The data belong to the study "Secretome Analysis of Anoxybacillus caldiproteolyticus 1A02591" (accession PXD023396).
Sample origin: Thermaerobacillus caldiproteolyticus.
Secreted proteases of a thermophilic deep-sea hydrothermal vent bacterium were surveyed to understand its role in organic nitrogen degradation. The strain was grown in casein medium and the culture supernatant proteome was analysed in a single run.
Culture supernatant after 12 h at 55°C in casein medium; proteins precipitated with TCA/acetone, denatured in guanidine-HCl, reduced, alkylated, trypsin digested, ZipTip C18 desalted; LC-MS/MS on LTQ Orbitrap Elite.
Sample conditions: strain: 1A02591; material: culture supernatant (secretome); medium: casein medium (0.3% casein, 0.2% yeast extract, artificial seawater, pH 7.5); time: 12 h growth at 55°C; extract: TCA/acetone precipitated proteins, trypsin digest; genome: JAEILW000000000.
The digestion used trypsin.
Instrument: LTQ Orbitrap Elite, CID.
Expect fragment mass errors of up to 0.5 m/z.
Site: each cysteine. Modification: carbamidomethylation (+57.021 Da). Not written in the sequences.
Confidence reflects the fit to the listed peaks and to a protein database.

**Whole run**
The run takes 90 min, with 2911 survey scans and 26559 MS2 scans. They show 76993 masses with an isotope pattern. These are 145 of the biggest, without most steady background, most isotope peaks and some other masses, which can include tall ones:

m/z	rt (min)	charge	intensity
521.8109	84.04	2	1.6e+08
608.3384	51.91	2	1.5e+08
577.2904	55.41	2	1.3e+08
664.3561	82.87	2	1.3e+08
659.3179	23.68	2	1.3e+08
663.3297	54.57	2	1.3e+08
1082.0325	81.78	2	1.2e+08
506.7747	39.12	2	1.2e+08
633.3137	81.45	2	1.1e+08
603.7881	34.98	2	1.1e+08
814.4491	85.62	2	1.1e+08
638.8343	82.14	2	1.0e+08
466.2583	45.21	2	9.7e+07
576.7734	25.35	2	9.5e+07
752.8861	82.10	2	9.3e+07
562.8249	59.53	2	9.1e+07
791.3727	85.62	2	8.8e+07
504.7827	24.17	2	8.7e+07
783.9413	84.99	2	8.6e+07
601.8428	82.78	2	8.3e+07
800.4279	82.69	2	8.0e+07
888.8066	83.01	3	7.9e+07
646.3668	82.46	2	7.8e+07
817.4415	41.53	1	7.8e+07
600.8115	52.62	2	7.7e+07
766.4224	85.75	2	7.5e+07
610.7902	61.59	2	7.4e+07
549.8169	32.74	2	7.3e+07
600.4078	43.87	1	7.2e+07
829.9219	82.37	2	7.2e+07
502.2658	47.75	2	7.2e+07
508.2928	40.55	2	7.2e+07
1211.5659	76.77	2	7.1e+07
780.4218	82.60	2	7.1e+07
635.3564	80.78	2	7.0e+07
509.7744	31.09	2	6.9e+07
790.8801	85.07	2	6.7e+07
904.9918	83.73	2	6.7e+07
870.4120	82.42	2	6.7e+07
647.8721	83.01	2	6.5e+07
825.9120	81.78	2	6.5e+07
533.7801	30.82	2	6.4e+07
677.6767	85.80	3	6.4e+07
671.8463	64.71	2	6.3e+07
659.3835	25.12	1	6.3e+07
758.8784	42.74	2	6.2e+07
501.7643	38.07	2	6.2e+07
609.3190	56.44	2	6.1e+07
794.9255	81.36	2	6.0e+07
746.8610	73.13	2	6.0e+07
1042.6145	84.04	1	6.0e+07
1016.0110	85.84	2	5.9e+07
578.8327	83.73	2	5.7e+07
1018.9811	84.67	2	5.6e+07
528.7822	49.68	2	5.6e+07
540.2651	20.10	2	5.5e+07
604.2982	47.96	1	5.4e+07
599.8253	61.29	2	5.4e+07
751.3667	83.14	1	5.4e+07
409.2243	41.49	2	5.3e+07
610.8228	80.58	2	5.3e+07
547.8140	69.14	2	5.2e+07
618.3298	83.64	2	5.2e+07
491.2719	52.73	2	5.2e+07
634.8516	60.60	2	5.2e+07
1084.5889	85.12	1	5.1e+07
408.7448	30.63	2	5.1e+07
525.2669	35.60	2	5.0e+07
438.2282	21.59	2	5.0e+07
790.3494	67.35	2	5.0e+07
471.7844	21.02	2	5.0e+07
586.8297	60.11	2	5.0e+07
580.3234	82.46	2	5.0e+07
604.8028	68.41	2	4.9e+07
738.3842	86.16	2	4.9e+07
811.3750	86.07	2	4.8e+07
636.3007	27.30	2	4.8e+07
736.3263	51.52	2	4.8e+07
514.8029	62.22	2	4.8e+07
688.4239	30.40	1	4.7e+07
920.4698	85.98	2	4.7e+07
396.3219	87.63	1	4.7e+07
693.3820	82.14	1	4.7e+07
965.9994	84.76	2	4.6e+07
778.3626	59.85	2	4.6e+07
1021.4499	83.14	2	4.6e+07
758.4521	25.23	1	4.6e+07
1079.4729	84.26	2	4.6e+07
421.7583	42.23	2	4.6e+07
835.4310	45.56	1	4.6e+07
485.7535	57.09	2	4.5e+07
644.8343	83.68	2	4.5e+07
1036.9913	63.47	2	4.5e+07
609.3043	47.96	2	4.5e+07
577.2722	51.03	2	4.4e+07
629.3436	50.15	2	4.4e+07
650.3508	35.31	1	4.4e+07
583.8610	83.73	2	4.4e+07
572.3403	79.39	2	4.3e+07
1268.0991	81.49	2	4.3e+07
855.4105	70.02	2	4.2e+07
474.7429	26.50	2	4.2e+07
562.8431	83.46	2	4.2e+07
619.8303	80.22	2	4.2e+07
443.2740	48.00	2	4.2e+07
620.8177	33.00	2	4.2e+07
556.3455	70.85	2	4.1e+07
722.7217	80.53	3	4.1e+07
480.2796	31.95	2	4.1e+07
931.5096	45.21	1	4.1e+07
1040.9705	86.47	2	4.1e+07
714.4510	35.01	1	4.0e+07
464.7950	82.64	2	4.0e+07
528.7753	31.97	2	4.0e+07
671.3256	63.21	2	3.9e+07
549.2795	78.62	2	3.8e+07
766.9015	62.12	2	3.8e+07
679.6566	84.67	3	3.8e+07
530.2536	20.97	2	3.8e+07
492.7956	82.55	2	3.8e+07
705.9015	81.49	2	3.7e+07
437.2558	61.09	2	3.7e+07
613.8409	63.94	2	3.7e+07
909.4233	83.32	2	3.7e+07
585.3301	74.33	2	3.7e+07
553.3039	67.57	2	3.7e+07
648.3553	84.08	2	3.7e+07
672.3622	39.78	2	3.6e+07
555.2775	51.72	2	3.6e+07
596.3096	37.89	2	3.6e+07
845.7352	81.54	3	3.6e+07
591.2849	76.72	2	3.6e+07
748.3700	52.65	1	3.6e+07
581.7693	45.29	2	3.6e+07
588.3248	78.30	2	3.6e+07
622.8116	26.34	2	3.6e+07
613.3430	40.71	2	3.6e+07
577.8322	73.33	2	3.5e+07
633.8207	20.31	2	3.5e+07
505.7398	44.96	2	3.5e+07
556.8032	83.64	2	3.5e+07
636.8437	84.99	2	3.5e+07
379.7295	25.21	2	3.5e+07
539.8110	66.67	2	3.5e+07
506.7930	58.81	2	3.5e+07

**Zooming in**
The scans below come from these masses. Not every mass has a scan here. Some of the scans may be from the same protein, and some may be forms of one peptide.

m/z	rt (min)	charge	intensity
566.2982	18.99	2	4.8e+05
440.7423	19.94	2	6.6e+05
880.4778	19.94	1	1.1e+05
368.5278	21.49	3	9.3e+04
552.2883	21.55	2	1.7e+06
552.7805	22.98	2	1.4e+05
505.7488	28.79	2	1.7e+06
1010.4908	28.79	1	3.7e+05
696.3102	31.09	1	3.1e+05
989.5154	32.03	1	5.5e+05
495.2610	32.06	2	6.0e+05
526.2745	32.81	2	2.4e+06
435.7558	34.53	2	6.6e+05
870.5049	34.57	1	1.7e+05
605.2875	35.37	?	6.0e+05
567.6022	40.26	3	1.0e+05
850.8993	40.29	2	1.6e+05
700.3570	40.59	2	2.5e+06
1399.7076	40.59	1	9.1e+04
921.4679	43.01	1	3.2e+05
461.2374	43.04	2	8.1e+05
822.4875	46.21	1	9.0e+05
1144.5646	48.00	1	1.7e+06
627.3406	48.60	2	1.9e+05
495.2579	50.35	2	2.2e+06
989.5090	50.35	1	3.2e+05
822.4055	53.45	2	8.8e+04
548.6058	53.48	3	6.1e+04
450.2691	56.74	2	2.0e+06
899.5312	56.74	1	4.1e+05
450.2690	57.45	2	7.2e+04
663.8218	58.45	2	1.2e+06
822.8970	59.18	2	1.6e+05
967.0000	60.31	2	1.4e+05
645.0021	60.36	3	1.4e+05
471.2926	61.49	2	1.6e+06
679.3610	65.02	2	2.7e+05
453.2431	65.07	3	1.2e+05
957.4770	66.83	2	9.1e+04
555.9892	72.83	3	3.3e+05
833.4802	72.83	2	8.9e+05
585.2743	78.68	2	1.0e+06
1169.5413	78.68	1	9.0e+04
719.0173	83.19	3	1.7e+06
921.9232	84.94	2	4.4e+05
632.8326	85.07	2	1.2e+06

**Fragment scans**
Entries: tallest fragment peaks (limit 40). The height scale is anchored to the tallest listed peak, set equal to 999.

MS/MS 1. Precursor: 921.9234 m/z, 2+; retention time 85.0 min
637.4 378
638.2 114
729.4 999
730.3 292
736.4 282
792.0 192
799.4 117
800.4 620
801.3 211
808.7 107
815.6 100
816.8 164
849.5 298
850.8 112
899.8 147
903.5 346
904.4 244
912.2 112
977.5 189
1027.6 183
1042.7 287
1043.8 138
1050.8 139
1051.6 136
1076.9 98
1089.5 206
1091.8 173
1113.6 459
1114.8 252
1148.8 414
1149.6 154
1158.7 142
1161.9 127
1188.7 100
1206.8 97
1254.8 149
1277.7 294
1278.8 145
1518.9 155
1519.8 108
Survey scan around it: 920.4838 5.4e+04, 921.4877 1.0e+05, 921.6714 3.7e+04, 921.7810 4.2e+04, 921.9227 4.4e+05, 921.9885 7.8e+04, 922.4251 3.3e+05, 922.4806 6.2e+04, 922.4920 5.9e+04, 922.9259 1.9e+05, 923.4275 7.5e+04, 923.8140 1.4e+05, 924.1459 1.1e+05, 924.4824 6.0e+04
Fragment assignments: 1148.8: y10; 637.4: y5; 849.5: y7; 1277.7: y11; 736.4: y6; 1089.5: b10-H2O; 977.5: y8; 1278.8: y11 M+1; 638.2: y5 M+1
Proposed sequence: EYGSEEGNQLVDEVFK
Est. probability: 90%
Lower-ranked matches: none found
Source protein: Ribonucleoside-diphosphate reductase alpha chain (HNR31_000196, A0A7W0BYU6, Thermaerobacillus caldiproteolyticus)

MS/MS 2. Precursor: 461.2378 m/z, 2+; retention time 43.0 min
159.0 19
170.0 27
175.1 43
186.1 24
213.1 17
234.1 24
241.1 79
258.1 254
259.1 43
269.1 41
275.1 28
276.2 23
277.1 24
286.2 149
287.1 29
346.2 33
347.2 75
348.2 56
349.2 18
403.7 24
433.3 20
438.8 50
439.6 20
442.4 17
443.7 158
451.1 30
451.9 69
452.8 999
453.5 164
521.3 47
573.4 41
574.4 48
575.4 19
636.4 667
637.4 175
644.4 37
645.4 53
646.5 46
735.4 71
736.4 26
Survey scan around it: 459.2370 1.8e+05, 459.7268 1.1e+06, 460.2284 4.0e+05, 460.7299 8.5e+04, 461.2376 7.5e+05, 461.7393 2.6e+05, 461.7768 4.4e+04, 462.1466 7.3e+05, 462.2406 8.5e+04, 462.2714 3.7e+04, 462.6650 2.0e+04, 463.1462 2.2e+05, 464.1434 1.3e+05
Fragment assignments: 636.4: y6; 258.1: a2; 637.4: y6 M+1; 286.2: b2; 347.2: y3; 735.4: y7; 521.3: y5; 736.4: y7 M+1; 234.1: y2
Proposed sequence: WVDSSLSK
Est. probability: 99%
Lower-ranked matches: none found
Source protein: Ribonucleoside-diphosphate reductase alpha chain (HNR31_000196, A0A7W0BYU6, Thermaerobacillus caldiproteolyticus)

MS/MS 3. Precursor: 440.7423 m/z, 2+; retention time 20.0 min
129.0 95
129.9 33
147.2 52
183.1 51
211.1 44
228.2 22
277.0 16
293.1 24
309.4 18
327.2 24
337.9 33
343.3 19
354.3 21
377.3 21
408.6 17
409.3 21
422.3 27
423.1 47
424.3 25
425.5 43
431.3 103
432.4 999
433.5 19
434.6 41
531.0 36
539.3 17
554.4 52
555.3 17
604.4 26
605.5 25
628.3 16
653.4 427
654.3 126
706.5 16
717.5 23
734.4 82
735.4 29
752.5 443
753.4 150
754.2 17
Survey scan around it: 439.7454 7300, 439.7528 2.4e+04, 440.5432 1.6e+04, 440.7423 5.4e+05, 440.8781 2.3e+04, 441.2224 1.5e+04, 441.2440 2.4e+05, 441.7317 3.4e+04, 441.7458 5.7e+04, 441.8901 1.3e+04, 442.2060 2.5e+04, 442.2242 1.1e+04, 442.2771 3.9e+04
Fragment assignments: 752.5: y6; 653.4: y5; 753.4: y6 M+1; 654.3: y5 M+1; 431.3: precursor-H2O++; 734.4: b6; 554.4: y4; 147.2: y1; 211.1: b2-NH3; 422.3: y3-NH3; 717.5: b6-NH3; 228.2: b2; 555.3: y4 M+1
Proposed sequence: KVVDYEK
Est. probability: 99%
Lower-ranked matches: none found
Source protein: Ribonucleoside-diphosphate reductase alpha chain (HNR31_000196, A0A7W0BYU6, Thermaerobacillus caldiproteolyticus)

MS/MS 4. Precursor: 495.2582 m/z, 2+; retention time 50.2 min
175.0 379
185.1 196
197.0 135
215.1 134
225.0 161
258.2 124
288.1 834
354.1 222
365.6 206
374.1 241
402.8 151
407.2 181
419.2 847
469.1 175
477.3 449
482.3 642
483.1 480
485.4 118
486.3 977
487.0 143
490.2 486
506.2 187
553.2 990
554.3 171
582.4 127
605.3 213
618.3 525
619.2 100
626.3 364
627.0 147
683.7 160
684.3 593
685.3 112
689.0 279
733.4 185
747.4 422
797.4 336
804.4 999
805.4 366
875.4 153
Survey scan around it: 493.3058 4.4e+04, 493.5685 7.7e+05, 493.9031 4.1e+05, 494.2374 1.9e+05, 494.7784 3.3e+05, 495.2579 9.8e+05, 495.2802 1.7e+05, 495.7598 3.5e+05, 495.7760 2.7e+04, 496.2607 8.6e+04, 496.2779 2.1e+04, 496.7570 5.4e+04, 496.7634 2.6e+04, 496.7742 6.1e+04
Fragment assignments: 553.2: b5-H2O; 486.3: precursor-H2O++; 419.2: y3; 288.1: y2; 684.3: b6-H2O; 618.3: y5; 490.2: y4; 747.4: y6; 175.0: y1; 797.4: b7-H2O; 374.1: y6++; 354.1: b3-H2O; 554.3: b5-H2O M+1; 225.0: b2-H2O; 215.1: a2; 619.2: y5 M+1
Proposed sequence: EIEQAMLR
Est. probability: 99%
Lower-ranked matches: none found
Source protein: Porphobilinogen deaminase (hemC, A0A7W0BZ25, Thermaerobacillus caldiproteolyticus)

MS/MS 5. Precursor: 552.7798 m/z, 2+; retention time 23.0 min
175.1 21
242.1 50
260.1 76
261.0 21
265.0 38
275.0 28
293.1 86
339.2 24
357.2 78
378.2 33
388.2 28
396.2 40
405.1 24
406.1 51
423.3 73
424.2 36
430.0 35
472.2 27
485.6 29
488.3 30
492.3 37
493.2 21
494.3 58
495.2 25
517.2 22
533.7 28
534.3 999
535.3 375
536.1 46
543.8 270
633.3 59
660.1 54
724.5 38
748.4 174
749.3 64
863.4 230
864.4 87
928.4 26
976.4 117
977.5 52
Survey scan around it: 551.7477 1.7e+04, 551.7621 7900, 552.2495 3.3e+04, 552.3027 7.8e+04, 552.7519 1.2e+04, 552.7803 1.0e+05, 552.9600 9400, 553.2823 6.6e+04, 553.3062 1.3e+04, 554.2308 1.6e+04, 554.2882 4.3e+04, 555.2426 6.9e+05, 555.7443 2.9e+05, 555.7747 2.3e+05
Fragment assignments: 534.3: y4; 535.3: y4 M+1; 543.8: precursor-H2O++; 863.4: y7; 748.4: y6; 976.4: y8; 864.4: y7 M+1; 357.2: b3; 749.3: y6 M+1; 633.3: y5; 977.5: y8 M+1; 242.1: b2; 388.2: y3-NH3; 472.2: b4; 339.2: b3-H2O; 405.1: y3; 517.2: y4-NH3; 175.1: y1
Proposed sequence: KLN[Deamidated]DVETER
Est. probability: 99%
Lower-ranked matches: none found
Source protein: Porphobilinogen deaminase (hemC, A0A7W0BZ25, Thermaerobacillus caldiproteolyticus)

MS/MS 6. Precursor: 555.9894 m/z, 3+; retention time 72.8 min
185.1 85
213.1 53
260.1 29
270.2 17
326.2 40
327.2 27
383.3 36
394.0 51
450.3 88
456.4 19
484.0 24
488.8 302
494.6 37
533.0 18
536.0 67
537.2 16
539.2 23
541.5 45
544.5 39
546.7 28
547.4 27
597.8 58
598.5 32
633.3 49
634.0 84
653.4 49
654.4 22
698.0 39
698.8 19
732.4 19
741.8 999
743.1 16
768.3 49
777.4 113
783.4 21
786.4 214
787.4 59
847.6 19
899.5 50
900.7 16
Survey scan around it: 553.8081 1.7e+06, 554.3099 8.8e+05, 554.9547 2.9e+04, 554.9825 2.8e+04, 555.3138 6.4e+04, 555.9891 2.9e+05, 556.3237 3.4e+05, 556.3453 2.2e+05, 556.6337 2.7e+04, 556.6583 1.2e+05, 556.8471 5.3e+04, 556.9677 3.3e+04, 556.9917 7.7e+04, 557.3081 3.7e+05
Fragment assignments: 741.8: y14++; 488.8: y14-H2O+++; 777.4: y15++; 185.1: b2; 597.8: y11++; 653.4: y6; 541.5: y10++; 326.2: y3-NH3; 698.0: y13++; 484.0: y9++; 654.4: y6 M+1
Proposed sequence: LASEAIDVTLPGRPVK
Est. probability: 99%
Lower-ranked matches: none found
Source protein: Phenylalanine--tRNA ligase alpha subunit (pheS, A0A7V9Z4A9, Thermaerobacillus caldiproteolyticus)

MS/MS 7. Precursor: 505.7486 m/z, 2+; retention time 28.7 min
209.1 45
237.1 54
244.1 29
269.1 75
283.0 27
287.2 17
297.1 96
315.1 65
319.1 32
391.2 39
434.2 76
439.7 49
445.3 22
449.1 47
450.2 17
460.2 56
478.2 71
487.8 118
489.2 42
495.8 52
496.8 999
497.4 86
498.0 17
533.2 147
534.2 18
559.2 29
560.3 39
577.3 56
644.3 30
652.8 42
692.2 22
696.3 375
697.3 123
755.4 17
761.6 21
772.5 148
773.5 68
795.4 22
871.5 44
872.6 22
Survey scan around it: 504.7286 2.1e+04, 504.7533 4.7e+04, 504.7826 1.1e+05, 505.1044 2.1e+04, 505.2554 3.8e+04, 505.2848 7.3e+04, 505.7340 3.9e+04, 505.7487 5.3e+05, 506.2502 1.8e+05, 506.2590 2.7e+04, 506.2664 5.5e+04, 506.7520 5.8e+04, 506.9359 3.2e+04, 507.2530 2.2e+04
Fragment assignments: 496.8: precursor-H2O++; 696.3: y6; 533.2: y5; 697.3: y6 M+1; 297.1: b4-H2O; 434.2: y4; 478.2: b5; 315.1: b4; 460.2: b5-H2O; 577.3: b6; 319.1: y3; 559.2: b6-H2O; 244.1: y2-H2O; 795.4: y7; 692.2: b7; 534.2: y5 M+1
Proposed sequence: GGTVYVDGSR
Est. probability: 99%
Lower-ranked matches: none found
Source protein: Ribonucleoside-diphosphate reductase alpha chain (HNR31_000196, A0A7W0BYU6, Thermaerobacillus caldiproteolyticus)

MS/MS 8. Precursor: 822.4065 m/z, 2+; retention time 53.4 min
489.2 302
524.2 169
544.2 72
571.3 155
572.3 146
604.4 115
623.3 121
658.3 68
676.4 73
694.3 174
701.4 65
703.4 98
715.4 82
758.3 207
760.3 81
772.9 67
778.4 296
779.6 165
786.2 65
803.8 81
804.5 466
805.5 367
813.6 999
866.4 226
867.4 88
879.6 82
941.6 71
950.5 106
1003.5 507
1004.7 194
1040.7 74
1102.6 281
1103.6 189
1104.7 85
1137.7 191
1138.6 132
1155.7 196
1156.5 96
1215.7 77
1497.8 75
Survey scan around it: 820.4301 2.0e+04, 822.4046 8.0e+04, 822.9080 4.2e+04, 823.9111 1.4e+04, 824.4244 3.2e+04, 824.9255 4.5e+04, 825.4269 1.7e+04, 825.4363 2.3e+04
Fragment assignments: 813.6: precursor-H2O++; 1003.5: y8; 489.2: y4; 778.4: b7; 1102.6: y9; 866.4: y7; 1155.7: b10; 1004.7: y8 M+1; 1103.6: y9 M+1; 524.2: b5-H2O; 779.6: b7 M+1; 623.3: b6-H2O; 604.4: y5; 703.4: y6; 1156.5: b10 M+1; 867.4: y7 M+1; 760.3: b7-H2O; 1215.7: y10; 1040.7: b9; 941.6: b8
Proposed sequence: ENGQIVHYVDNVEK
Est. probability: 99%
Lower-ranked matches: none found
Source protein: Alanyl-tRNA synthetase/misacylated tRNA(Ala) deacylase (HNR31_002375, A0A7V9Z7P2, Thermaerobacillus caldiproteolyticus)

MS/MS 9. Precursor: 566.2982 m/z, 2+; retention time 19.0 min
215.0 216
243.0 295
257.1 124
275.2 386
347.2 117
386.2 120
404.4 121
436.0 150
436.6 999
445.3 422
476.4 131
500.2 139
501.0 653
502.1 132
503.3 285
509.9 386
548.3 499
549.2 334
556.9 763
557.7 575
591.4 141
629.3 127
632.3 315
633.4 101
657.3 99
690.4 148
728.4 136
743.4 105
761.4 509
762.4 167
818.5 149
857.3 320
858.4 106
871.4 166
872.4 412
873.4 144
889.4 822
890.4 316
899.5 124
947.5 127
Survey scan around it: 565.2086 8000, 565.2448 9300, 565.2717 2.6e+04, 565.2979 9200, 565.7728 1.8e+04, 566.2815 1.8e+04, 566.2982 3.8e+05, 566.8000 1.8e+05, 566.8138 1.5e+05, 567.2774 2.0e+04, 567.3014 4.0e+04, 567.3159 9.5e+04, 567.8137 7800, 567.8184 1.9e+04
Fragment assignments: 889.4: y7; 556.9: precursor-H2O++; 761.4: y6; 445.3: y7++; 275.2: y2; 509.9: y8++; 857.3: b7; 890.4: y7 M+1; 632.3: y5; 243.0: b2; 503.3: y4; 215.0: a2; 762.4: y6 M+1; 871.4: y7-H2O; 500.2: b4; 728.4: b6; 629.3: b5; 257.1: y2-H2O; 386.2: y3-H2O; 858.4: b7 M+1; 743.4: y6-H2O; 633.4: y5 M+1
Proposed sequence: LEQEEVEKK
Est. probability: 99%
Lower-ranked matches: none found
Source protein: Phenylalanine--tRNA ligase alpha subunit (pheS, A0A7V9Z4A9, Thermaerobacillus caldiproteolyticus)

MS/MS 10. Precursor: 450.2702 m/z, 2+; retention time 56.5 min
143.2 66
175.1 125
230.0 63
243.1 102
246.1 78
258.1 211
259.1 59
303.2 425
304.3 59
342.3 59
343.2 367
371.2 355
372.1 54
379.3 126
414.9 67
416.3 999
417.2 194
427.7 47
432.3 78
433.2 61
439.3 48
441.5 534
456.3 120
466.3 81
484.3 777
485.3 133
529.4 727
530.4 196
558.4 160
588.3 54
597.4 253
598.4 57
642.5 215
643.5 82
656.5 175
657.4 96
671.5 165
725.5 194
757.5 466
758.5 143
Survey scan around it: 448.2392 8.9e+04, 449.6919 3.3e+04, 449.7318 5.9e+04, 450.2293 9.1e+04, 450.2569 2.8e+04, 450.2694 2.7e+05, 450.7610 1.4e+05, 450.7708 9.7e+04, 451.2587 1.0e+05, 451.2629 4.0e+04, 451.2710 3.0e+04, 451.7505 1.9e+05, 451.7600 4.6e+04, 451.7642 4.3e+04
Fragment assignments: 416.3: y3; 484.3: b5; 529.4: y4; 441.5: precursor-H2O++; 757.5: y6; 303.2: y2; 371.2: b4; 597.4: b6; 642.5: y5; 258.1: b3; 530.4: y4 M+1; 417.2: y3 M+1; 725.5: b7; 758.5: y6 M+1; 485.3: b5 M+1; 379.3: y6++; 175.1: y1; 456.3: a5; 643.5: y5 M+1; 466.3: b5-H2O; 414.9: y7++; 143.2: b2; 230.0: a3; 598.4: b6 M+1; 372.1: b4 M+1
Proposed sequence: AADLLIQR
Est. probability: 99%
Lower-ranked matches: none found
Source protein: Porphobilinogen deaminase (hemC, A0A7W0BZ25, Thermaerobacillus caldiproteolyticus)

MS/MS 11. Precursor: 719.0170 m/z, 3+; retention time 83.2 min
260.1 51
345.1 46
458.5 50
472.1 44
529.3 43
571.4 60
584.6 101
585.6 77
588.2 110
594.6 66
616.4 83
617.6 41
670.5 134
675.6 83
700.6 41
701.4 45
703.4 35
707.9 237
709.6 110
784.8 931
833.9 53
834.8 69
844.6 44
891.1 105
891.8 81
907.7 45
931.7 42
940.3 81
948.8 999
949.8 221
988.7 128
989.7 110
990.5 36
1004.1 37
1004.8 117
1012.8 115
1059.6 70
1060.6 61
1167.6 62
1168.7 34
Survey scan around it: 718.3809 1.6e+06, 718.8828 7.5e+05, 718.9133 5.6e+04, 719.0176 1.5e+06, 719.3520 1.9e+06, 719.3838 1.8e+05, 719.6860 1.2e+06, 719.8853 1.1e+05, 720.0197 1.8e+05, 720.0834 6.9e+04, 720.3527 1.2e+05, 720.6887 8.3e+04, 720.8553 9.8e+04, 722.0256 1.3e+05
Fragment assignments: 948.8: y16++; 784.8: y13++; 670.5: y11++; 988.7: b9; 1012.8: y17++; 588.2: b5; 891.1: y15++; 584.6: y9++; 675.6: y17+++; 594.6: y15+++; 1167.6: y9; 571.4: b5-NH3; 833.9: y14++; 260.1: b2; 907.7: y7; 701.4: b6; 472.1: b4-NH3; 1168.7: y9 M+1
Proposed sequence: MQDNVIDATPYFLEENKK
Est. probability: 99%
Lower-ranked matches: none found
Source protein: Ribonucleoside-diphosphate reductase alpha chain (HNR31_000196, A0A7W0BYU6, Thermaerobacillus caldiproteolyticus)

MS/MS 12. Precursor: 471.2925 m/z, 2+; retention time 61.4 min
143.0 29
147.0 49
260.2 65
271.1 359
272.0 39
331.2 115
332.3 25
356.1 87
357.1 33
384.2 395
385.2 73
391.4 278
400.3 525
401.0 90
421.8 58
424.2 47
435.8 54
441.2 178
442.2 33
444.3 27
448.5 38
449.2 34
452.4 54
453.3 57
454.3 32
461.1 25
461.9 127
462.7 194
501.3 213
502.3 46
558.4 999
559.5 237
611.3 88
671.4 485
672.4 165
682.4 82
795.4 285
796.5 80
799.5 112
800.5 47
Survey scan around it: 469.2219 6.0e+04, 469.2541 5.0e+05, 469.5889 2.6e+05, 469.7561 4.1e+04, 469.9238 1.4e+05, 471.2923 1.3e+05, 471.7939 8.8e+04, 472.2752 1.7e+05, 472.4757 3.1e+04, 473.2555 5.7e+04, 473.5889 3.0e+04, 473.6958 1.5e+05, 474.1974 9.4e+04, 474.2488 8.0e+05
Fragment assignments: none
Proposed sequence: not identified

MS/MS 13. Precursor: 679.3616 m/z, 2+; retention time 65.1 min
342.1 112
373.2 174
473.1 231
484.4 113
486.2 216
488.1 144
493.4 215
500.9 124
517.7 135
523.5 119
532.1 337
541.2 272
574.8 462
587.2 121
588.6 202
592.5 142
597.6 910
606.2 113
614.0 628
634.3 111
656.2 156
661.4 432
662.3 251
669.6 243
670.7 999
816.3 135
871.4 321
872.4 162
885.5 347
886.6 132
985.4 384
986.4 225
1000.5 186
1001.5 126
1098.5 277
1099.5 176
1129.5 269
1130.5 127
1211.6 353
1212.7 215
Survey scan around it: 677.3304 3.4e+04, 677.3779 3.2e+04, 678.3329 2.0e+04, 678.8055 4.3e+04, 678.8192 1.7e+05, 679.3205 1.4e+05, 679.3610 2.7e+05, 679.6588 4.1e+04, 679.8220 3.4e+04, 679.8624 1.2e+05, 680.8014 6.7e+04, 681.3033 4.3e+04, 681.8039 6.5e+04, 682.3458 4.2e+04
Fragment assignments: 670.7: precursor-H2O++; 614.0: y10++; 985.4: b8; 1211.6: b10; 885.5: y7; 1098.5: b9; 1129.5: y9; 473.1: b4; 986.4: b8 M+1; 1212.7: b10 M+1; 493.4: b8++; 1000.5: y8; 1099.5: b9 M+1; 373.2: y3; 488.1: y4; 886.6: y7 M+1; 1130.5: y9 M+1; 1001.5: y8 M+1; 500.9: y8++; 606.2: b10++
Proposed sequence: MPEDIRQDILK
Est. probability: 99%
Lower-ranked matches: none found
Source protein: Ribonucleoside-diphosphate reductase alpha chain (HNR31_000196, A0A7W0BYU6, Thermaerobacillus caldiproteolyticus)

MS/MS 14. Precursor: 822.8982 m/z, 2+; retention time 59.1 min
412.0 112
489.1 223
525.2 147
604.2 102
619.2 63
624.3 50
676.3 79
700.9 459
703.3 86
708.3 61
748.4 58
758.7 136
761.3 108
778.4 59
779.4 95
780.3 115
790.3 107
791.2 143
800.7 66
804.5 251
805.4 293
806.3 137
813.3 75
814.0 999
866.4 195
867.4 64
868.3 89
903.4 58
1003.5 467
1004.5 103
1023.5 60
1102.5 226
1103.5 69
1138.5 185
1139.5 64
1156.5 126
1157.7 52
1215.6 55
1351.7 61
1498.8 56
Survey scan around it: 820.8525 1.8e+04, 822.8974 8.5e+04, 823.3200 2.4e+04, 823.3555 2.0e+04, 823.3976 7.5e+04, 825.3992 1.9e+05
Against scan 8, the neutral mass is about 0.98 Da heavier. Recurring here: scan 8's y4, y5, y6, y7, y8, y9 and y10.
Fragment assignments: 814.0: precursor-H2O++; 1003.5: y8; 700.9: y12++; 1102.5: y9; 489.1: y4; 866.4: y7; 1138.5: b10-H2O; 525.2: b5-H2O; 758.7: y13++; 1156.5: b10; 412.0: b4-H2O; 761.3: b7-H2O; 1004.5: y8 M+1; 604.2: y5; 779.4: b7; 703.3: y6; 1103.5: y9 M+1; 867.4: y7 M+1; 1351.7: b12-H2O; 1023.5: b9-H2O; 1215.6: y10; 1157.7: b10 M+1; 624.3: b6-H2O
Proposed sequence: EN[Deamidated]GQIVHYVDNVEK
Est. probability: 98%
Lower-ranked matches: none found
Source protein: Alanyl-tRNA synthetase/misacylated tRNA(Ala) deacylase (HNR31_002375, A0A7V9Z7P2, Thermaerobacillus caldiproteolyticus)

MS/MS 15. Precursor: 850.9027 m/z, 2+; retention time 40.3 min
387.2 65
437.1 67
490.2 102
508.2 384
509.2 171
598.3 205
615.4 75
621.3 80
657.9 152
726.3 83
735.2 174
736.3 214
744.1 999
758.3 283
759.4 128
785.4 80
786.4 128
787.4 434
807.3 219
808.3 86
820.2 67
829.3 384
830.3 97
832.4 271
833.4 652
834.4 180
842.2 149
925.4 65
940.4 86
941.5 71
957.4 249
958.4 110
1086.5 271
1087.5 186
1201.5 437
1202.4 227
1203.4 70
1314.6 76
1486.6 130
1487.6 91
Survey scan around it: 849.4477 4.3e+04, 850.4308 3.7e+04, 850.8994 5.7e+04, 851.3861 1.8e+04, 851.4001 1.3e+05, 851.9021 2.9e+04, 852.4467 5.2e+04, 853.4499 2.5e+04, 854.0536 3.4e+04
Fragment assignments: 744.1: y14++ or b7; 1201.5: y11; 829.3: y8; 758.3: y7; 1086.5: y10; 957.4: y9; 1202.4: y11 M+1; 598.3: y6; 1087.5: y10 M+1; 657.9: y12++; 842.2: precursor-H2O++; 1486.6: y14; 759.4: y7 M+1; 958.4: y9 M+1; 830.3: y8 M+1; 1487.6: y14 M+1; 940.4: y9-NH3; 726.3: b7-H2O; 1314.6: y12; 615.4: b6; 387.2: b4; 925.4: b9-H2O
Proposed sequence: TIGDIDEQACGGTHVK
Est. probability: 99%
Lower-ranked matches: none found
Source protein: Alanyl-tRNA synthetase/misacylated tRNA(Ala) deacylase (HNR31_002375, A0A7V9Z7P2, Thermaerobacillus caldiproteolyticus)

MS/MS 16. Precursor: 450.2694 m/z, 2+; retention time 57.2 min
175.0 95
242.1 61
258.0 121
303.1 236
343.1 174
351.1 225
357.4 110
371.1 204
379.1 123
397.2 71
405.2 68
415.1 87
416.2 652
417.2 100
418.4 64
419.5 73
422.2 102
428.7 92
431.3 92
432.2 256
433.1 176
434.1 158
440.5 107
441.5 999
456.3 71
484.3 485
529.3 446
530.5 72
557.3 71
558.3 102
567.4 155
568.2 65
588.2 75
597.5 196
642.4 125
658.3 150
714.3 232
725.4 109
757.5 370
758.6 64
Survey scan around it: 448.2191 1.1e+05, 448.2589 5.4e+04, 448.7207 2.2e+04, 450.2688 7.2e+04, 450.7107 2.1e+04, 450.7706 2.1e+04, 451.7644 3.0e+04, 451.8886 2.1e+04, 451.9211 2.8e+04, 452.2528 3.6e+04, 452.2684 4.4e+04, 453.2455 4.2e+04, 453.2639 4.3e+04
The same precursor as scan 10. Recurring here: that scan's b7, y1, y2, y3, y4, y5, y6 and y6++.
Fragment assignments: 441.5: precursor-H2O++; 416.2: y3; 484.3: b5; 529.3: y4; 757.5: y6; 303.1: y2; 371.1: b4; 343.1: a4; 642.4: y5; 379.1: y6++; 258.0: b3; 725.4: b7; 417.2: y3 M+1; 175.0: y1; 530.5: y4 M+1; 456.3: a5; 758.6: y6 M+1
Proposed sequence: AADLLIQR
Est. probability: 99%
Lower-ranked matches: none found
Source protein: Porphobilinogen deaminase (hemC, A0A7W0BZ25, Thermaerobacillus caldiproteolyticus)

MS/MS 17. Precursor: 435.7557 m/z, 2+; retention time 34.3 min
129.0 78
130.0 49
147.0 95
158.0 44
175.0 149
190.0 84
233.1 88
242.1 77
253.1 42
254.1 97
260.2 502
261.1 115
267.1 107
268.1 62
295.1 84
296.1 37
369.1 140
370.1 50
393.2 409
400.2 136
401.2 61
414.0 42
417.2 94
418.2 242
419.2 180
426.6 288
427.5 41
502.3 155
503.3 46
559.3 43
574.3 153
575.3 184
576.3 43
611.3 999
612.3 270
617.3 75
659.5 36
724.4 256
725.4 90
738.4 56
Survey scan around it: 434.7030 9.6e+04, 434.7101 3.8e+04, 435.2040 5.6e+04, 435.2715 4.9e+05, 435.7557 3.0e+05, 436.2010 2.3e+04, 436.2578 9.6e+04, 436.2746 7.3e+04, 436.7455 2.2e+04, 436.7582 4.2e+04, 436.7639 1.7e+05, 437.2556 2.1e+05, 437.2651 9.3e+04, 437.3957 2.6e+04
Fragment assignments: 611.3: b5; 260.2: y2; 426.6: precursor-H2O++; 612.3: b5 M+1; 724.4: b6; 502.3: y4; 369.1: b3; 254.1: b2; 147.0: y1; 725.4: b6 M+1; 617.3: y5; 370.1: b3 M+1; 503.3: y4 M+1
Proposed sequence: RPDLEIK
Est. probability: 95%
Lower-ranked matches: none found
Source protein: Porphobilinogen deaminase (hemC, A0A7W0BZ25, Thermaerobacillus caldiproteolyticus)

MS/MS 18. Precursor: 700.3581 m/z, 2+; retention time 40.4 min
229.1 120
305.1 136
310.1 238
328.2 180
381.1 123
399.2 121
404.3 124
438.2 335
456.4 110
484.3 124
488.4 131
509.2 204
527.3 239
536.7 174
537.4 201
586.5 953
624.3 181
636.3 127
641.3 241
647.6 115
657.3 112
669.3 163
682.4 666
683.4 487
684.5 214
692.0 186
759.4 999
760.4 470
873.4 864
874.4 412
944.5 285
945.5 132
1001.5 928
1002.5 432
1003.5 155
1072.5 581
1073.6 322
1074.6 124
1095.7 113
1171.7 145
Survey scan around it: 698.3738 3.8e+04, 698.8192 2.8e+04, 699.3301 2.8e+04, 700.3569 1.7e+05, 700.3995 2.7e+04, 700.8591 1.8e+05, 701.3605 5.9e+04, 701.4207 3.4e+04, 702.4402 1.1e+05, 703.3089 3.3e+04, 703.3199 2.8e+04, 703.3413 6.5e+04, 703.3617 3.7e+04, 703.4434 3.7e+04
Fragment assignments: 759.4: y7; 586.5: y12++; 1001.5: y10; 873.4: y8; 1072.5: y11; 760.4: y7 M+1; 1002.5: y10 M+1; 874.4: y8 M+1; 438.2: b5-H2O; 1073.6: y11 M+1; 944.5: y9; 641.3: b7; 527.3: b6; 310.1: b3-H2O; 509.2: b6-H2O; 624.3: b7-NH3; 328.2: b3; 536.7: y11++; 1171.7: y12; 305.1: y3; 945.5: y9 M+1; 404.3: y4; 381.1: b4-H2O; 399.2: b4; 229.1: b2; 456.4: b5
Proposed sequence: EVVAGANPEEVGTK
Est. probability: 99%
Lower-ranked matches: none found
Source protein: Porphobilinogen deaminase (hemC, A0A7W0BZ25, Thermaerobacillus caldiproteolyticus)

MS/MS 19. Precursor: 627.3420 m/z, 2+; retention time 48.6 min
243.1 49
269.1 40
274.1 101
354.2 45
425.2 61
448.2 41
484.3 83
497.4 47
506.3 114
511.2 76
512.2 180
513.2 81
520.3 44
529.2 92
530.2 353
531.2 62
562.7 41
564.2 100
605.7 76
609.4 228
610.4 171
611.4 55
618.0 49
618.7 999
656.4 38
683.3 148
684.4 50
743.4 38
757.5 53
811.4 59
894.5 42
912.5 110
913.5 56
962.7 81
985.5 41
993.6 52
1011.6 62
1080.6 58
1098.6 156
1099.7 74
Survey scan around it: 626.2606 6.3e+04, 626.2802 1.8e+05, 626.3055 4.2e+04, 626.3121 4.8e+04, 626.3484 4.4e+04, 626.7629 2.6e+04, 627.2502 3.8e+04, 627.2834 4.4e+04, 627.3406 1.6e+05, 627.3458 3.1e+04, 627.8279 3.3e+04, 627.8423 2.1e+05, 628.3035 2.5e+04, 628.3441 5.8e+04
Fragment assignments: 618.7: precursor-H2O++; 1098.6: b10; 683.3: y6; 506.3: y9++; 912.5: y8; 484.3: b9-H2O++; 511.2: y4; 1099.7: b10 M+1; 1011.6: y9; 425.2: b4-H2O; 811.4: y7; 1080.6: b10-H2O; 913.5: y8 M+1; 993.6: y9-H2O; 684.4: y6 M+1; 243.1: b2; 894.5: y8-H2O; 985.5: b9; 269.1: y2; 743.4: b7
Proposed sequence: EIVTKGDEILH
Est. probability: 99%
Lower-ranked matches: none found
Source protein: Porphobilinogen deaminase (hemC, A0A7W0BZ25, Thermaerobacillus caldiproteolyticus)

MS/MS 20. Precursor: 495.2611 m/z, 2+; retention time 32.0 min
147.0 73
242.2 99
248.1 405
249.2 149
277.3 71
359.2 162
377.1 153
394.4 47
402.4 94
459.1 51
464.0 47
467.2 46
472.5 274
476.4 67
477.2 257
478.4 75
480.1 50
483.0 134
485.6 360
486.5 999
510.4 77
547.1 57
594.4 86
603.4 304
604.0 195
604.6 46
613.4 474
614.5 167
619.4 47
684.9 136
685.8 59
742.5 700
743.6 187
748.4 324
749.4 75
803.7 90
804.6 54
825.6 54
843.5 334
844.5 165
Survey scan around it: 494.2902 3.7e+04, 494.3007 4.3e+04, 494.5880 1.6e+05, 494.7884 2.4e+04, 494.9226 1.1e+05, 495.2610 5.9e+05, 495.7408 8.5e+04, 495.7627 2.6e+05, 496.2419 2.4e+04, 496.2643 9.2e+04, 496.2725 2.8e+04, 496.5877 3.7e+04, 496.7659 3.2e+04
Fragment assignments: 486.5: precursor-H2O++; 742.5: b6; 613.4: b5; 248.1: y2; 843.5: b7; 748.4: y6; 743.6: b6 M+1; 614.5: b5 M+1; 844.5: b7 M+1; 359.2: y3-H2O; 377.1: y3; 242.2: b2; 749.4: y6 M+1; 147.0: y1; 825.6: b7-H2O; 619.4: y5
Proposed sequence: LKEELETQ
Est. probability: 99%
Lower-ranked matches: none found
Source protein: Porphobilinogen deaminase (hemC, A0A7W0BZ25, Thermaerobacillus caldiproteolyticus)

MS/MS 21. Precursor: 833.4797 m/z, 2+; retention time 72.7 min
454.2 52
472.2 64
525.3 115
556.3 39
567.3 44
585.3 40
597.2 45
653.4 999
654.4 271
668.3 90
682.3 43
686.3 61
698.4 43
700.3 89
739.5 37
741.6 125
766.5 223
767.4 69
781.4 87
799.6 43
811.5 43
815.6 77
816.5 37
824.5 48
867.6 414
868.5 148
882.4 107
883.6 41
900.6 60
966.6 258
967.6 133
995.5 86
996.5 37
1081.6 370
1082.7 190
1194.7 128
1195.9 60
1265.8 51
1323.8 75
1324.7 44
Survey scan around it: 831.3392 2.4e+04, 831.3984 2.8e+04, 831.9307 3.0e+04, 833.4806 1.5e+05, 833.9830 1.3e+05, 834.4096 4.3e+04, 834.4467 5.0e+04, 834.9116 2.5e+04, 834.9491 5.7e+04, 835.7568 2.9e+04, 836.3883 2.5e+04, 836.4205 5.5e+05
Fragment assignments: 653.4: y6; 867.6: y8; 1081.6: y10; 654.4: y6 M+1; 966.6: y9; 766.5: y7; 1082.7: y10 M+1; 868.5: y8 M+1; 967.6: y9 M+1; 1194.7: y11; 741.6: y14++; 882.4: b9-H2O; 700.3: b7; 781.4: b8-H2O; 995.5: b10-H2O; 1323.8: b13; 767.4: y7 M+1; 472.2: b5; 1195.9: y11 M+1; 900.6: b9; 454.2: b5-H2O; 1265.8: y12; 824.5: precursor-H2O++; 1324.7: b13 M+1; 567.3: b6-H2O; 799.6: b8; 682.3: b7-H2O; 883.6: b9-H2O M+1; 585.3: b6; 556.3: y5; 996.5: b10-H2O M+1
Proposed sequence: LASEAIDVTLPGRPVK
Est. probability: 99%
Lower-ranked matches: none found
Source protein: Phenylalanine--tRNA ligase alpha subunit (pheS, A0A7V9Z4A9, Thermaerobacillus caldiproteolyticus)

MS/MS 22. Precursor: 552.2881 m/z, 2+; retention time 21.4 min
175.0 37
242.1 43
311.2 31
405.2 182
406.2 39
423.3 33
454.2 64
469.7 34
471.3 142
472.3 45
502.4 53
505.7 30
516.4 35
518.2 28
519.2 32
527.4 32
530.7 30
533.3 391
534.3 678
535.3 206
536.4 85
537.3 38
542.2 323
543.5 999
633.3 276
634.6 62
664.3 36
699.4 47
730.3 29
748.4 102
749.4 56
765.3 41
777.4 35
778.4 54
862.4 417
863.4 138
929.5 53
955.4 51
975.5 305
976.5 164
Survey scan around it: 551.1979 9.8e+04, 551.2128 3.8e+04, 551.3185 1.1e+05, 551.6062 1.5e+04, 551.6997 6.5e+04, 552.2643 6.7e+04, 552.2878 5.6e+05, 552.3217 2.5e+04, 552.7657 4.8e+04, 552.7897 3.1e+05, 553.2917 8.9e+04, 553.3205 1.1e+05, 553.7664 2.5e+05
Relative to scan 5, this peptide measures about 0.98 Da lighter. Recurring here: scan 5's b2, y1, y3, y4, y5 and y6.
Fragment assignments: 543.5: precursor-H2O++; 534.3: y4; 862.4: y7; 975.5: y8; 633.3: y5; 535.3: y4 M+1; 405.2: y3; 976.5: y8 M+1; 471.3: b4; 863.4: y7 M+1; 748.4: y6; 454.2: b4-NH3; 749.4: y6 M+1; 929.5: b8; 699.4: b6; 472.3: b4 M+1; 242.1: b2; 406.2: y3 M+1; 175.0: y1; 516.4: y4-H2O; 730.3: y6-H2O
Proposed sequence: KLNDVETER
Est. probability: 99%
Lower-ranked matches: none found
Source protein: Porphobilinogen deaminase (hemC, A0A7W0BZ25, Thermaerobacillus caldiproteolyticus)

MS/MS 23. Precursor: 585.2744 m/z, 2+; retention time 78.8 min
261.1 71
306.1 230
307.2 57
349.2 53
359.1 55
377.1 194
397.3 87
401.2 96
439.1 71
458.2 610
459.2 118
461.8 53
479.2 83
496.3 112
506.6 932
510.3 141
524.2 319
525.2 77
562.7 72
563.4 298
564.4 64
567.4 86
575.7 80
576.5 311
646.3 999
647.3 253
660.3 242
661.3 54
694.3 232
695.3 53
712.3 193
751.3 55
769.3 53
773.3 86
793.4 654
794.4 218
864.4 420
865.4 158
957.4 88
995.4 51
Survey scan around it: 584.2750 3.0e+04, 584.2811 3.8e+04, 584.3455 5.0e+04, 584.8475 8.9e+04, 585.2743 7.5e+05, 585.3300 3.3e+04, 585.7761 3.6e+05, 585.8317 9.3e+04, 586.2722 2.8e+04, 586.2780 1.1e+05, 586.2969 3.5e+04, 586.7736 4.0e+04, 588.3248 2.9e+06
Fragment assignments: 646.3: y6; 506.6: y9++; 793.4: y7; 458.2: y4; 864.4: y8; 524.2: b5; 576.5: precursor-H2O++; 647.3: y6 M+1; 694.3: b7-H2O; 306.1: b3; 794.4: y7 M+1; 377.1: b4; 712.3: b7; 865.4: y8 M+1; 459.2: y4 M+1; 496.3: a5; 401.2: y3; 397.3: y7++; 525.2: b5 M+1; 359.1: b4-H2O; 751.3: b8-H2O; 349.2: a4; 769.3: b8; 995.4: b10
Proposed sequence: TGFAFGMGPER
Est. probability: 99%
Lower-ranked matches: none found
Source protein: Phenylalanine--tRNA ligase alpha subunit (pheS, A0A7V9Z4A9, Thermaerobacillus caldiproteolyticus)

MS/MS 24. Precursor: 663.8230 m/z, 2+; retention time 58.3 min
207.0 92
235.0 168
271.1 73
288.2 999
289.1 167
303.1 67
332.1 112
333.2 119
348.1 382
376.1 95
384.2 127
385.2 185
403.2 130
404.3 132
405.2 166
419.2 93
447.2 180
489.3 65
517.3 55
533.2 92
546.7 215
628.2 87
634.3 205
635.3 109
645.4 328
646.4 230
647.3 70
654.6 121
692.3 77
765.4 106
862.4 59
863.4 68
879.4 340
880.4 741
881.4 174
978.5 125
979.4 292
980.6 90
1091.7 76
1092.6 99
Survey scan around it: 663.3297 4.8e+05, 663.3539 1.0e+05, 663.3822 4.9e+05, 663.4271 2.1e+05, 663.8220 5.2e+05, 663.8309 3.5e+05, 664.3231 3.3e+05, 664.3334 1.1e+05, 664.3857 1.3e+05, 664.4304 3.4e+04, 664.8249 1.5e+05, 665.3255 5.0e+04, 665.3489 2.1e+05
Fragment assignments: none
Proposed sequence: none found

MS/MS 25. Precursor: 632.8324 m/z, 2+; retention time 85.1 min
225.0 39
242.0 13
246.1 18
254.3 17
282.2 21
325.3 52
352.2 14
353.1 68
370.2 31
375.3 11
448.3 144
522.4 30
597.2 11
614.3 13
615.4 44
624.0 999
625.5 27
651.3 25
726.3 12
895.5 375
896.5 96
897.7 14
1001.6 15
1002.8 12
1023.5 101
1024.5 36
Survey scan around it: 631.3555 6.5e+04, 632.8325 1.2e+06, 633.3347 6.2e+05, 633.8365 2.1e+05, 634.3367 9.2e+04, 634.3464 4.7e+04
Fragment assignments: 624.0: precursor-H2O++; 895.5: y7; 448.3: y7++; 1023.5: y9; 896.5: y7 M+1; 353.1: b4-NH3; 225.0: b2-NH3; 1024.5: y9 M+1; 370.2: b4; 522.4: y4; 651.3: y5; 282.2: b3-NH3; 246.1: y2; 352.2: b4-H2O; 614.3: b6
Proposed sequence: QLGAPFEFEVK
Est. probability: 99%
Lower-ranked matches: none found
Source protein: Porphobilinogen deaminase (hemC, A0A7W0BZ25, Thermaerobacillus caldiproteolyticus)

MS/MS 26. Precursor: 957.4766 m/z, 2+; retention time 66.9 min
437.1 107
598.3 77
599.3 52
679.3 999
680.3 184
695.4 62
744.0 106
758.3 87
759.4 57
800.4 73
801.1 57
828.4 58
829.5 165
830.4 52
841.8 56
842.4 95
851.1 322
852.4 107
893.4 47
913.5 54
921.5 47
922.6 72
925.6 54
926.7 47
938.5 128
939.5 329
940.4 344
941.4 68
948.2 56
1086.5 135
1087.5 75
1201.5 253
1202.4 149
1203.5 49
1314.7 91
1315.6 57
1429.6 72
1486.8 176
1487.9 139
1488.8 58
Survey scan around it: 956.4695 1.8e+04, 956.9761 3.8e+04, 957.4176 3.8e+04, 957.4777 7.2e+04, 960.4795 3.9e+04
Fragment assignments: 940.4: y9-NH3; 939.5: y9-H2O or b9-NH3; 851.1: y16++; 1201.5: y11; 1486.8: y14; 829.5: y8; 1202.4: y11 M+1; 1487.9: y14 M+1; 1086.5: y10; 938.5: b9-H2O; 744.0: y14++; 1314.7: y12; 758.3: y7; 598.3: y6; 1087.5: y10 M+1; 800.4: y15++; 941.4: y9-NH3 M+1; 695.4: b7-NH3; 1315.6: b12; 948.2: precursor-H2O++; 830.4: y8 M+1
Proposed sequence: LVTIGDIDEQACGGTHVK picked at isotope +1
Est. probability: 99%
Lower-ranked matches: none found
Source protein: Alanyl-tRNA synthetase/misacylated tRNA(Ala) deacylase (HNR31_002375, A0A7V9Z7P2, Thermaerobacillus caldiproteolyticus)

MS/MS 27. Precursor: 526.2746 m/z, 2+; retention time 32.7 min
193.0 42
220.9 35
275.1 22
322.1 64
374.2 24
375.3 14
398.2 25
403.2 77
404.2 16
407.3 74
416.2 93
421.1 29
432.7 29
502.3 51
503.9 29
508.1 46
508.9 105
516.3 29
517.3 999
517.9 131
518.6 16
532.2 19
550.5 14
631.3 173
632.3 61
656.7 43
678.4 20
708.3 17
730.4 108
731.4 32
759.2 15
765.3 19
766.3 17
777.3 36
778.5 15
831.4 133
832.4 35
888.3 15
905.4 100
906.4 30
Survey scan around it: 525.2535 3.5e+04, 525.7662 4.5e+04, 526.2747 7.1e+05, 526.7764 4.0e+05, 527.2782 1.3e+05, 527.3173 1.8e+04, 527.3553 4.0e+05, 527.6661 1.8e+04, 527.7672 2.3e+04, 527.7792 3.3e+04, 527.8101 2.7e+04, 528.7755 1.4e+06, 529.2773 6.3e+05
Fragment assignments: 517.3: precursor-H2O++; 631.3: y5; 831.4: y7; 730.4: y6; 905.4: b8; 416.2: y7++; 403.2: b4-H2O; 322.1: b3; 632.3: y5 M+1; 502.3: y4; 193.0: a2; 777.3: b7; 220.9: b2; 832.4: y7 M+1; 731.4: y6 M+1; 906.4: b8 M+1; 421.1: b4; 374.2: y3; 275.1: y2; 532.2: b5-H2O; 404.2: b4-H2O M+1; 778.5: b7 M+1; 888.3: b8-NH3
Proposed sequence: GYTVEQVQK
Est. probability: 99%
Lower-ranked matches: none found
Source protein: Ribonucleoside-diphosphate reductase alpha chain (HNR31_000196, A0A7W0BYU6, Thermaerobacillus caldiproteolyticus)

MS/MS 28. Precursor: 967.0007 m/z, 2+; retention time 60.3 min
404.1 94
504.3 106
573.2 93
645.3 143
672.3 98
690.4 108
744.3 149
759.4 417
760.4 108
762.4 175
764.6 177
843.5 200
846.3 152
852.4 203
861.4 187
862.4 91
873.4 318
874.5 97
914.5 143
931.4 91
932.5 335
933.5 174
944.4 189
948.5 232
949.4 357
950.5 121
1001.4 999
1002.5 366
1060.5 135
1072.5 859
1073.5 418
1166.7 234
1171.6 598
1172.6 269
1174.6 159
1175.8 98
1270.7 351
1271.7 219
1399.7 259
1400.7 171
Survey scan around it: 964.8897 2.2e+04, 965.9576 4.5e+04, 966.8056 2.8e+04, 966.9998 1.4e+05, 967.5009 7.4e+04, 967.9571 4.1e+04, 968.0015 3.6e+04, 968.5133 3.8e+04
Against scan 18, the neutral mass is about 533.29 Da heavier. Recurring here: that scan's y4, y7, y8, y9, y10, y11 and y12. Moved by the same mass: that scan's b2 to 762.4 (b6 here), b3 to 861.4 (b7 here), b4 to 932.5 (b8 here), b6 to 1060.5 (b10 here), b7 to 1174.6 (b11 here).
Fragment assignments: 1001.4: y10; 1072.5: y11; 1171.6: y12; 1073.5: y11 M+1; 759.4: y7; 1002.5: y10 M+1; 1270.7: y13; 932.5: b8; 873.4: y8; 1172.6: y12 M+1; 1399.7: y14; 1271.7: b12; 843.5: b7-H2O; 944.4: y9; 861.4: b7; 764.6: y15++; 762.4: b6; 933.5: b8 M+1; 1400.7: b13; 1174.6: b11; 744.3: b6-H2O; 914.5: b8-H2O; 645.3: b5-H2O or y6-NH3; 1060.5: b10; 760.4: y7 M+1; 874.5: y8 M+1; 404.1: y4; 862.4: b7 M+1
Proposed sequence: ELYKEVVAGANPEEVGTK
Est. probability: 99%
Lower-ranked matches: none found
Source protein: Porphobilinogen deaminase (hemC, A0A7W0BZ25, Thermaerobacillus caldiproteolyticus)

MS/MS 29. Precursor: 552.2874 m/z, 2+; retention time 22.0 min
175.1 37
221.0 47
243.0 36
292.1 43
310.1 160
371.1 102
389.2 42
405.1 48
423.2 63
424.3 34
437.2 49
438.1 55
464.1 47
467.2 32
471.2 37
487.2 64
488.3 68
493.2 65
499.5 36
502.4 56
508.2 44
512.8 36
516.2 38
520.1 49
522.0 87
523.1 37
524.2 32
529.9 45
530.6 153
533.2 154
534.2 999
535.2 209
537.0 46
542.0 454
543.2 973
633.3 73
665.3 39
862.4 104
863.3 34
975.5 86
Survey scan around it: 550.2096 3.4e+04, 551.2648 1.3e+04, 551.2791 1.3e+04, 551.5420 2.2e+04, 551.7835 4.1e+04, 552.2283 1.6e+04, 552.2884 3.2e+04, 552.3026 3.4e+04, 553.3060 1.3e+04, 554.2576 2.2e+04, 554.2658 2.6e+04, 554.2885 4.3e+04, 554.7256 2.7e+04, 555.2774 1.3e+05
Same precursor as scan 22. Shared peaks include scan 22's b4, y1, y3, y4, y5, y7 and y8.
Fragment assignments: 534.2: y4; 543.2: precursor-H2O++; 535.2: y4 M+1; 862.4: y7; 975.5: y8; 633.3: y5; 488.3: y8++; 405.1: y3; 516.2: y4-H2O; 175.1: y1; 471.2: b4; 863.3: y7 M+1
Proposed sequence: KLNDVETER
Est. probability: 99%
Lower-ranked matches: none found
Source protein: Porphobilinogen deaminase (hemC, A0A7W0BZ25, Thermaerobacillus caldiproteolyticus)

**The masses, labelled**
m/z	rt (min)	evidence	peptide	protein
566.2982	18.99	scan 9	LEQEEVEKK	pheS
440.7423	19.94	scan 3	KVVDYEK	Ribonucleoside-diphosphate reductase alpha chain (A0A7W0BYU6)
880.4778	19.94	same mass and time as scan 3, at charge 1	KVVDYEK	Ribonucleoside-diphosphate reductase alpha chain (A0A7W0BYU6)
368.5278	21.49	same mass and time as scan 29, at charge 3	KLNDVETER	hemC
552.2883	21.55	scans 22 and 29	KLNDVETER	hemC
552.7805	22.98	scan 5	KLN[Deamidated]DVETER	hemC
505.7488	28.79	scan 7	GGTVYVDGSR	Ribonucleoside-diphosphate reductase alpha chain (A0A7W0BYU6)
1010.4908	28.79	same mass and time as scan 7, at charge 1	GGTVYVDGSR	Ribonucleoside-diphosphate reductase alpha chain (A0A7W0BYU6)
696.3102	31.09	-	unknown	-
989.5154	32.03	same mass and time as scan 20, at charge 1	LKEELETQ	hemC
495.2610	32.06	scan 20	LKEELETQ	hemC
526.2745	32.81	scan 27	GYTVEQVQK	Ribonucleoside-diphosphate reductase alpha chain (A0A7W0BYU6)
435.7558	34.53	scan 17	RPDLEIK	hemC
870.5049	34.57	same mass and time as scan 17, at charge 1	RPDLEIK	hemC
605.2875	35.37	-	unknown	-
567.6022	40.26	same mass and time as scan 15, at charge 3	TIGDIDEQACGGTHVK	Alanyl-tRNA synthetase/misacylated tRNA(Ala) deacylase (A0A7V9Z7P2)
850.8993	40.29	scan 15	TIGDIDEQACGGTHVK	Alanyl-tRNA synthetase/misacylated tRNA(Ala) deacylase (A0A7V9Z7P2)
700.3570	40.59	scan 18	EVVAGANPEEVGTK	hemC
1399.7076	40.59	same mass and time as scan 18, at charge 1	EVVAGANPEEVGTK	hemC
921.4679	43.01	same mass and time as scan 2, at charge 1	WVDSSLSK	Ribonucleoside-diphosphate reductase alpha chain (A0A7W0BYU6)
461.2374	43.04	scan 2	WVDSSLSK	Ribonucleoside-diphosphate reductase alpha chain (A0A7W0BYU6)
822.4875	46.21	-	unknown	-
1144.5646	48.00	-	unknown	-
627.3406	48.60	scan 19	EIVTKGDEILH	hemC
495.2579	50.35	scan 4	EIEQAMLR	hemC
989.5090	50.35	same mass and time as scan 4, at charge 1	EIEQAMLR	hemC
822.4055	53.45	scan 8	ENGQIVHYVDNVEK	Alanyl-tRNA synthetase/misacylated tRNA(Ala) deacylase (A0A7V9Z7P2)
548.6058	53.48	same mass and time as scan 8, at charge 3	ENGQIVHYVDNVEK	Alanyl-tRNA synthetase/misacylated tRNA(Ala) deacylase (A0A7V9Z7P2)
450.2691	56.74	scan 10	AADLLIQR	hemC
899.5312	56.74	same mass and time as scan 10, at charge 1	AADLLIQR	hemC
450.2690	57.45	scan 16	AADLLIQR	hemC
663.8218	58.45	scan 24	unknown	-
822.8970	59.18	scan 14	EN[Deamidated]GQIVHYVDNVEK	Alanyl-tRNA synthetase/misacylated tRNA(Ala) deacylase (A0A7V9Z7P2)
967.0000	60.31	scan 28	ELYKEVVAGANPEEVGTK	hemC
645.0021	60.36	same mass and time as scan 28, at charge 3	ELYKEVVAGANPEEVGTK	hemC
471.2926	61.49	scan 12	unknown	-
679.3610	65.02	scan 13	MPEDIRQDILK	Ribonucleoside-diphosphate reductase alpha chain (A0A7W0BYU6)
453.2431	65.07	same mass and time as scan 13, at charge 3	MPEDIRQDILK	Ribonucleoside-diphosphate reductase alpha chain (A0A7W0BYU6)
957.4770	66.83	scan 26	LVTIGDIDEQACGGTHVK picked at isotope +1	Alanyl-tRNA synthetase/misacylated tRNA(Ala) deacylase (A0A7V9Z7P2)
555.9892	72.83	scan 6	LASEAIDVTLPGRPVK	pheS
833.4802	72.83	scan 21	LASEAIDVTLPGRPVK	pheS
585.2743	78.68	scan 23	TGFAFGMGPER	pheS
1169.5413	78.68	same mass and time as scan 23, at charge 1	TGFAFGMGPER	pheS
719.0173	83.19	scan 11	MQDNVIDATPYFLEENKK	Ribonucleoside-diphosphate reductase alpha chain (A0A7W0BYU6)
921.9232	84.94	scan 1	EYGSEEGNQLVDEVFK	Ribonucleoside-diphosphate reductase alpha chain (A0A7W0BYU6)
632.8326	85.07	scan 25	QLGAPFEFEVK	hemC

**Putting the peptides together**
- Scans 1, 2, 3, 7, 11, 13 and 27: 7 peptides of Ribonucleoside-diphosphate reductase alpha chain (HNR31_000196, A0A7W0BYU6, Thermaerobacillus caldiproteolyticus). These scans cover residues 15-21, 32-49, 74-89, 136-146, 238-245, 252-260 and 272-281 of its 366 residues.
- Scans 4, 5, 10, 16, 17, 18, 19, 20, 22, 25, 28 and 29: 9 peptides of Porphobilinogen deaminase (hemC, A0A7W0BZ25, Thermaerobacillus caldiproteolyticus). These scans cover residues 27-48, 63-70, 138-144, 217-225, 270-295 and 304-311 of its 311 residues.
- Scans 6, 9, 21 and 23: 3 peptides of Phenylalanine--tRNA ligase alpha subunit (pheS, A0A7V9Z4A9, Thermaerobacillus caldiproteolyticus). These scans cover residues 79-103 and 306-316 of its 344 residues.
- Scans 8, 14, 15 and 26: 3 peptides of Alanyl-tRNA synthetase/misacylated tRNA(Ala) deacylase (HNR31_002375, A0A7V9Z7P2, Thermaerobacillus caldiproteolyticus). These scans cover residues 63-76 and 191-208 of its 236 residues.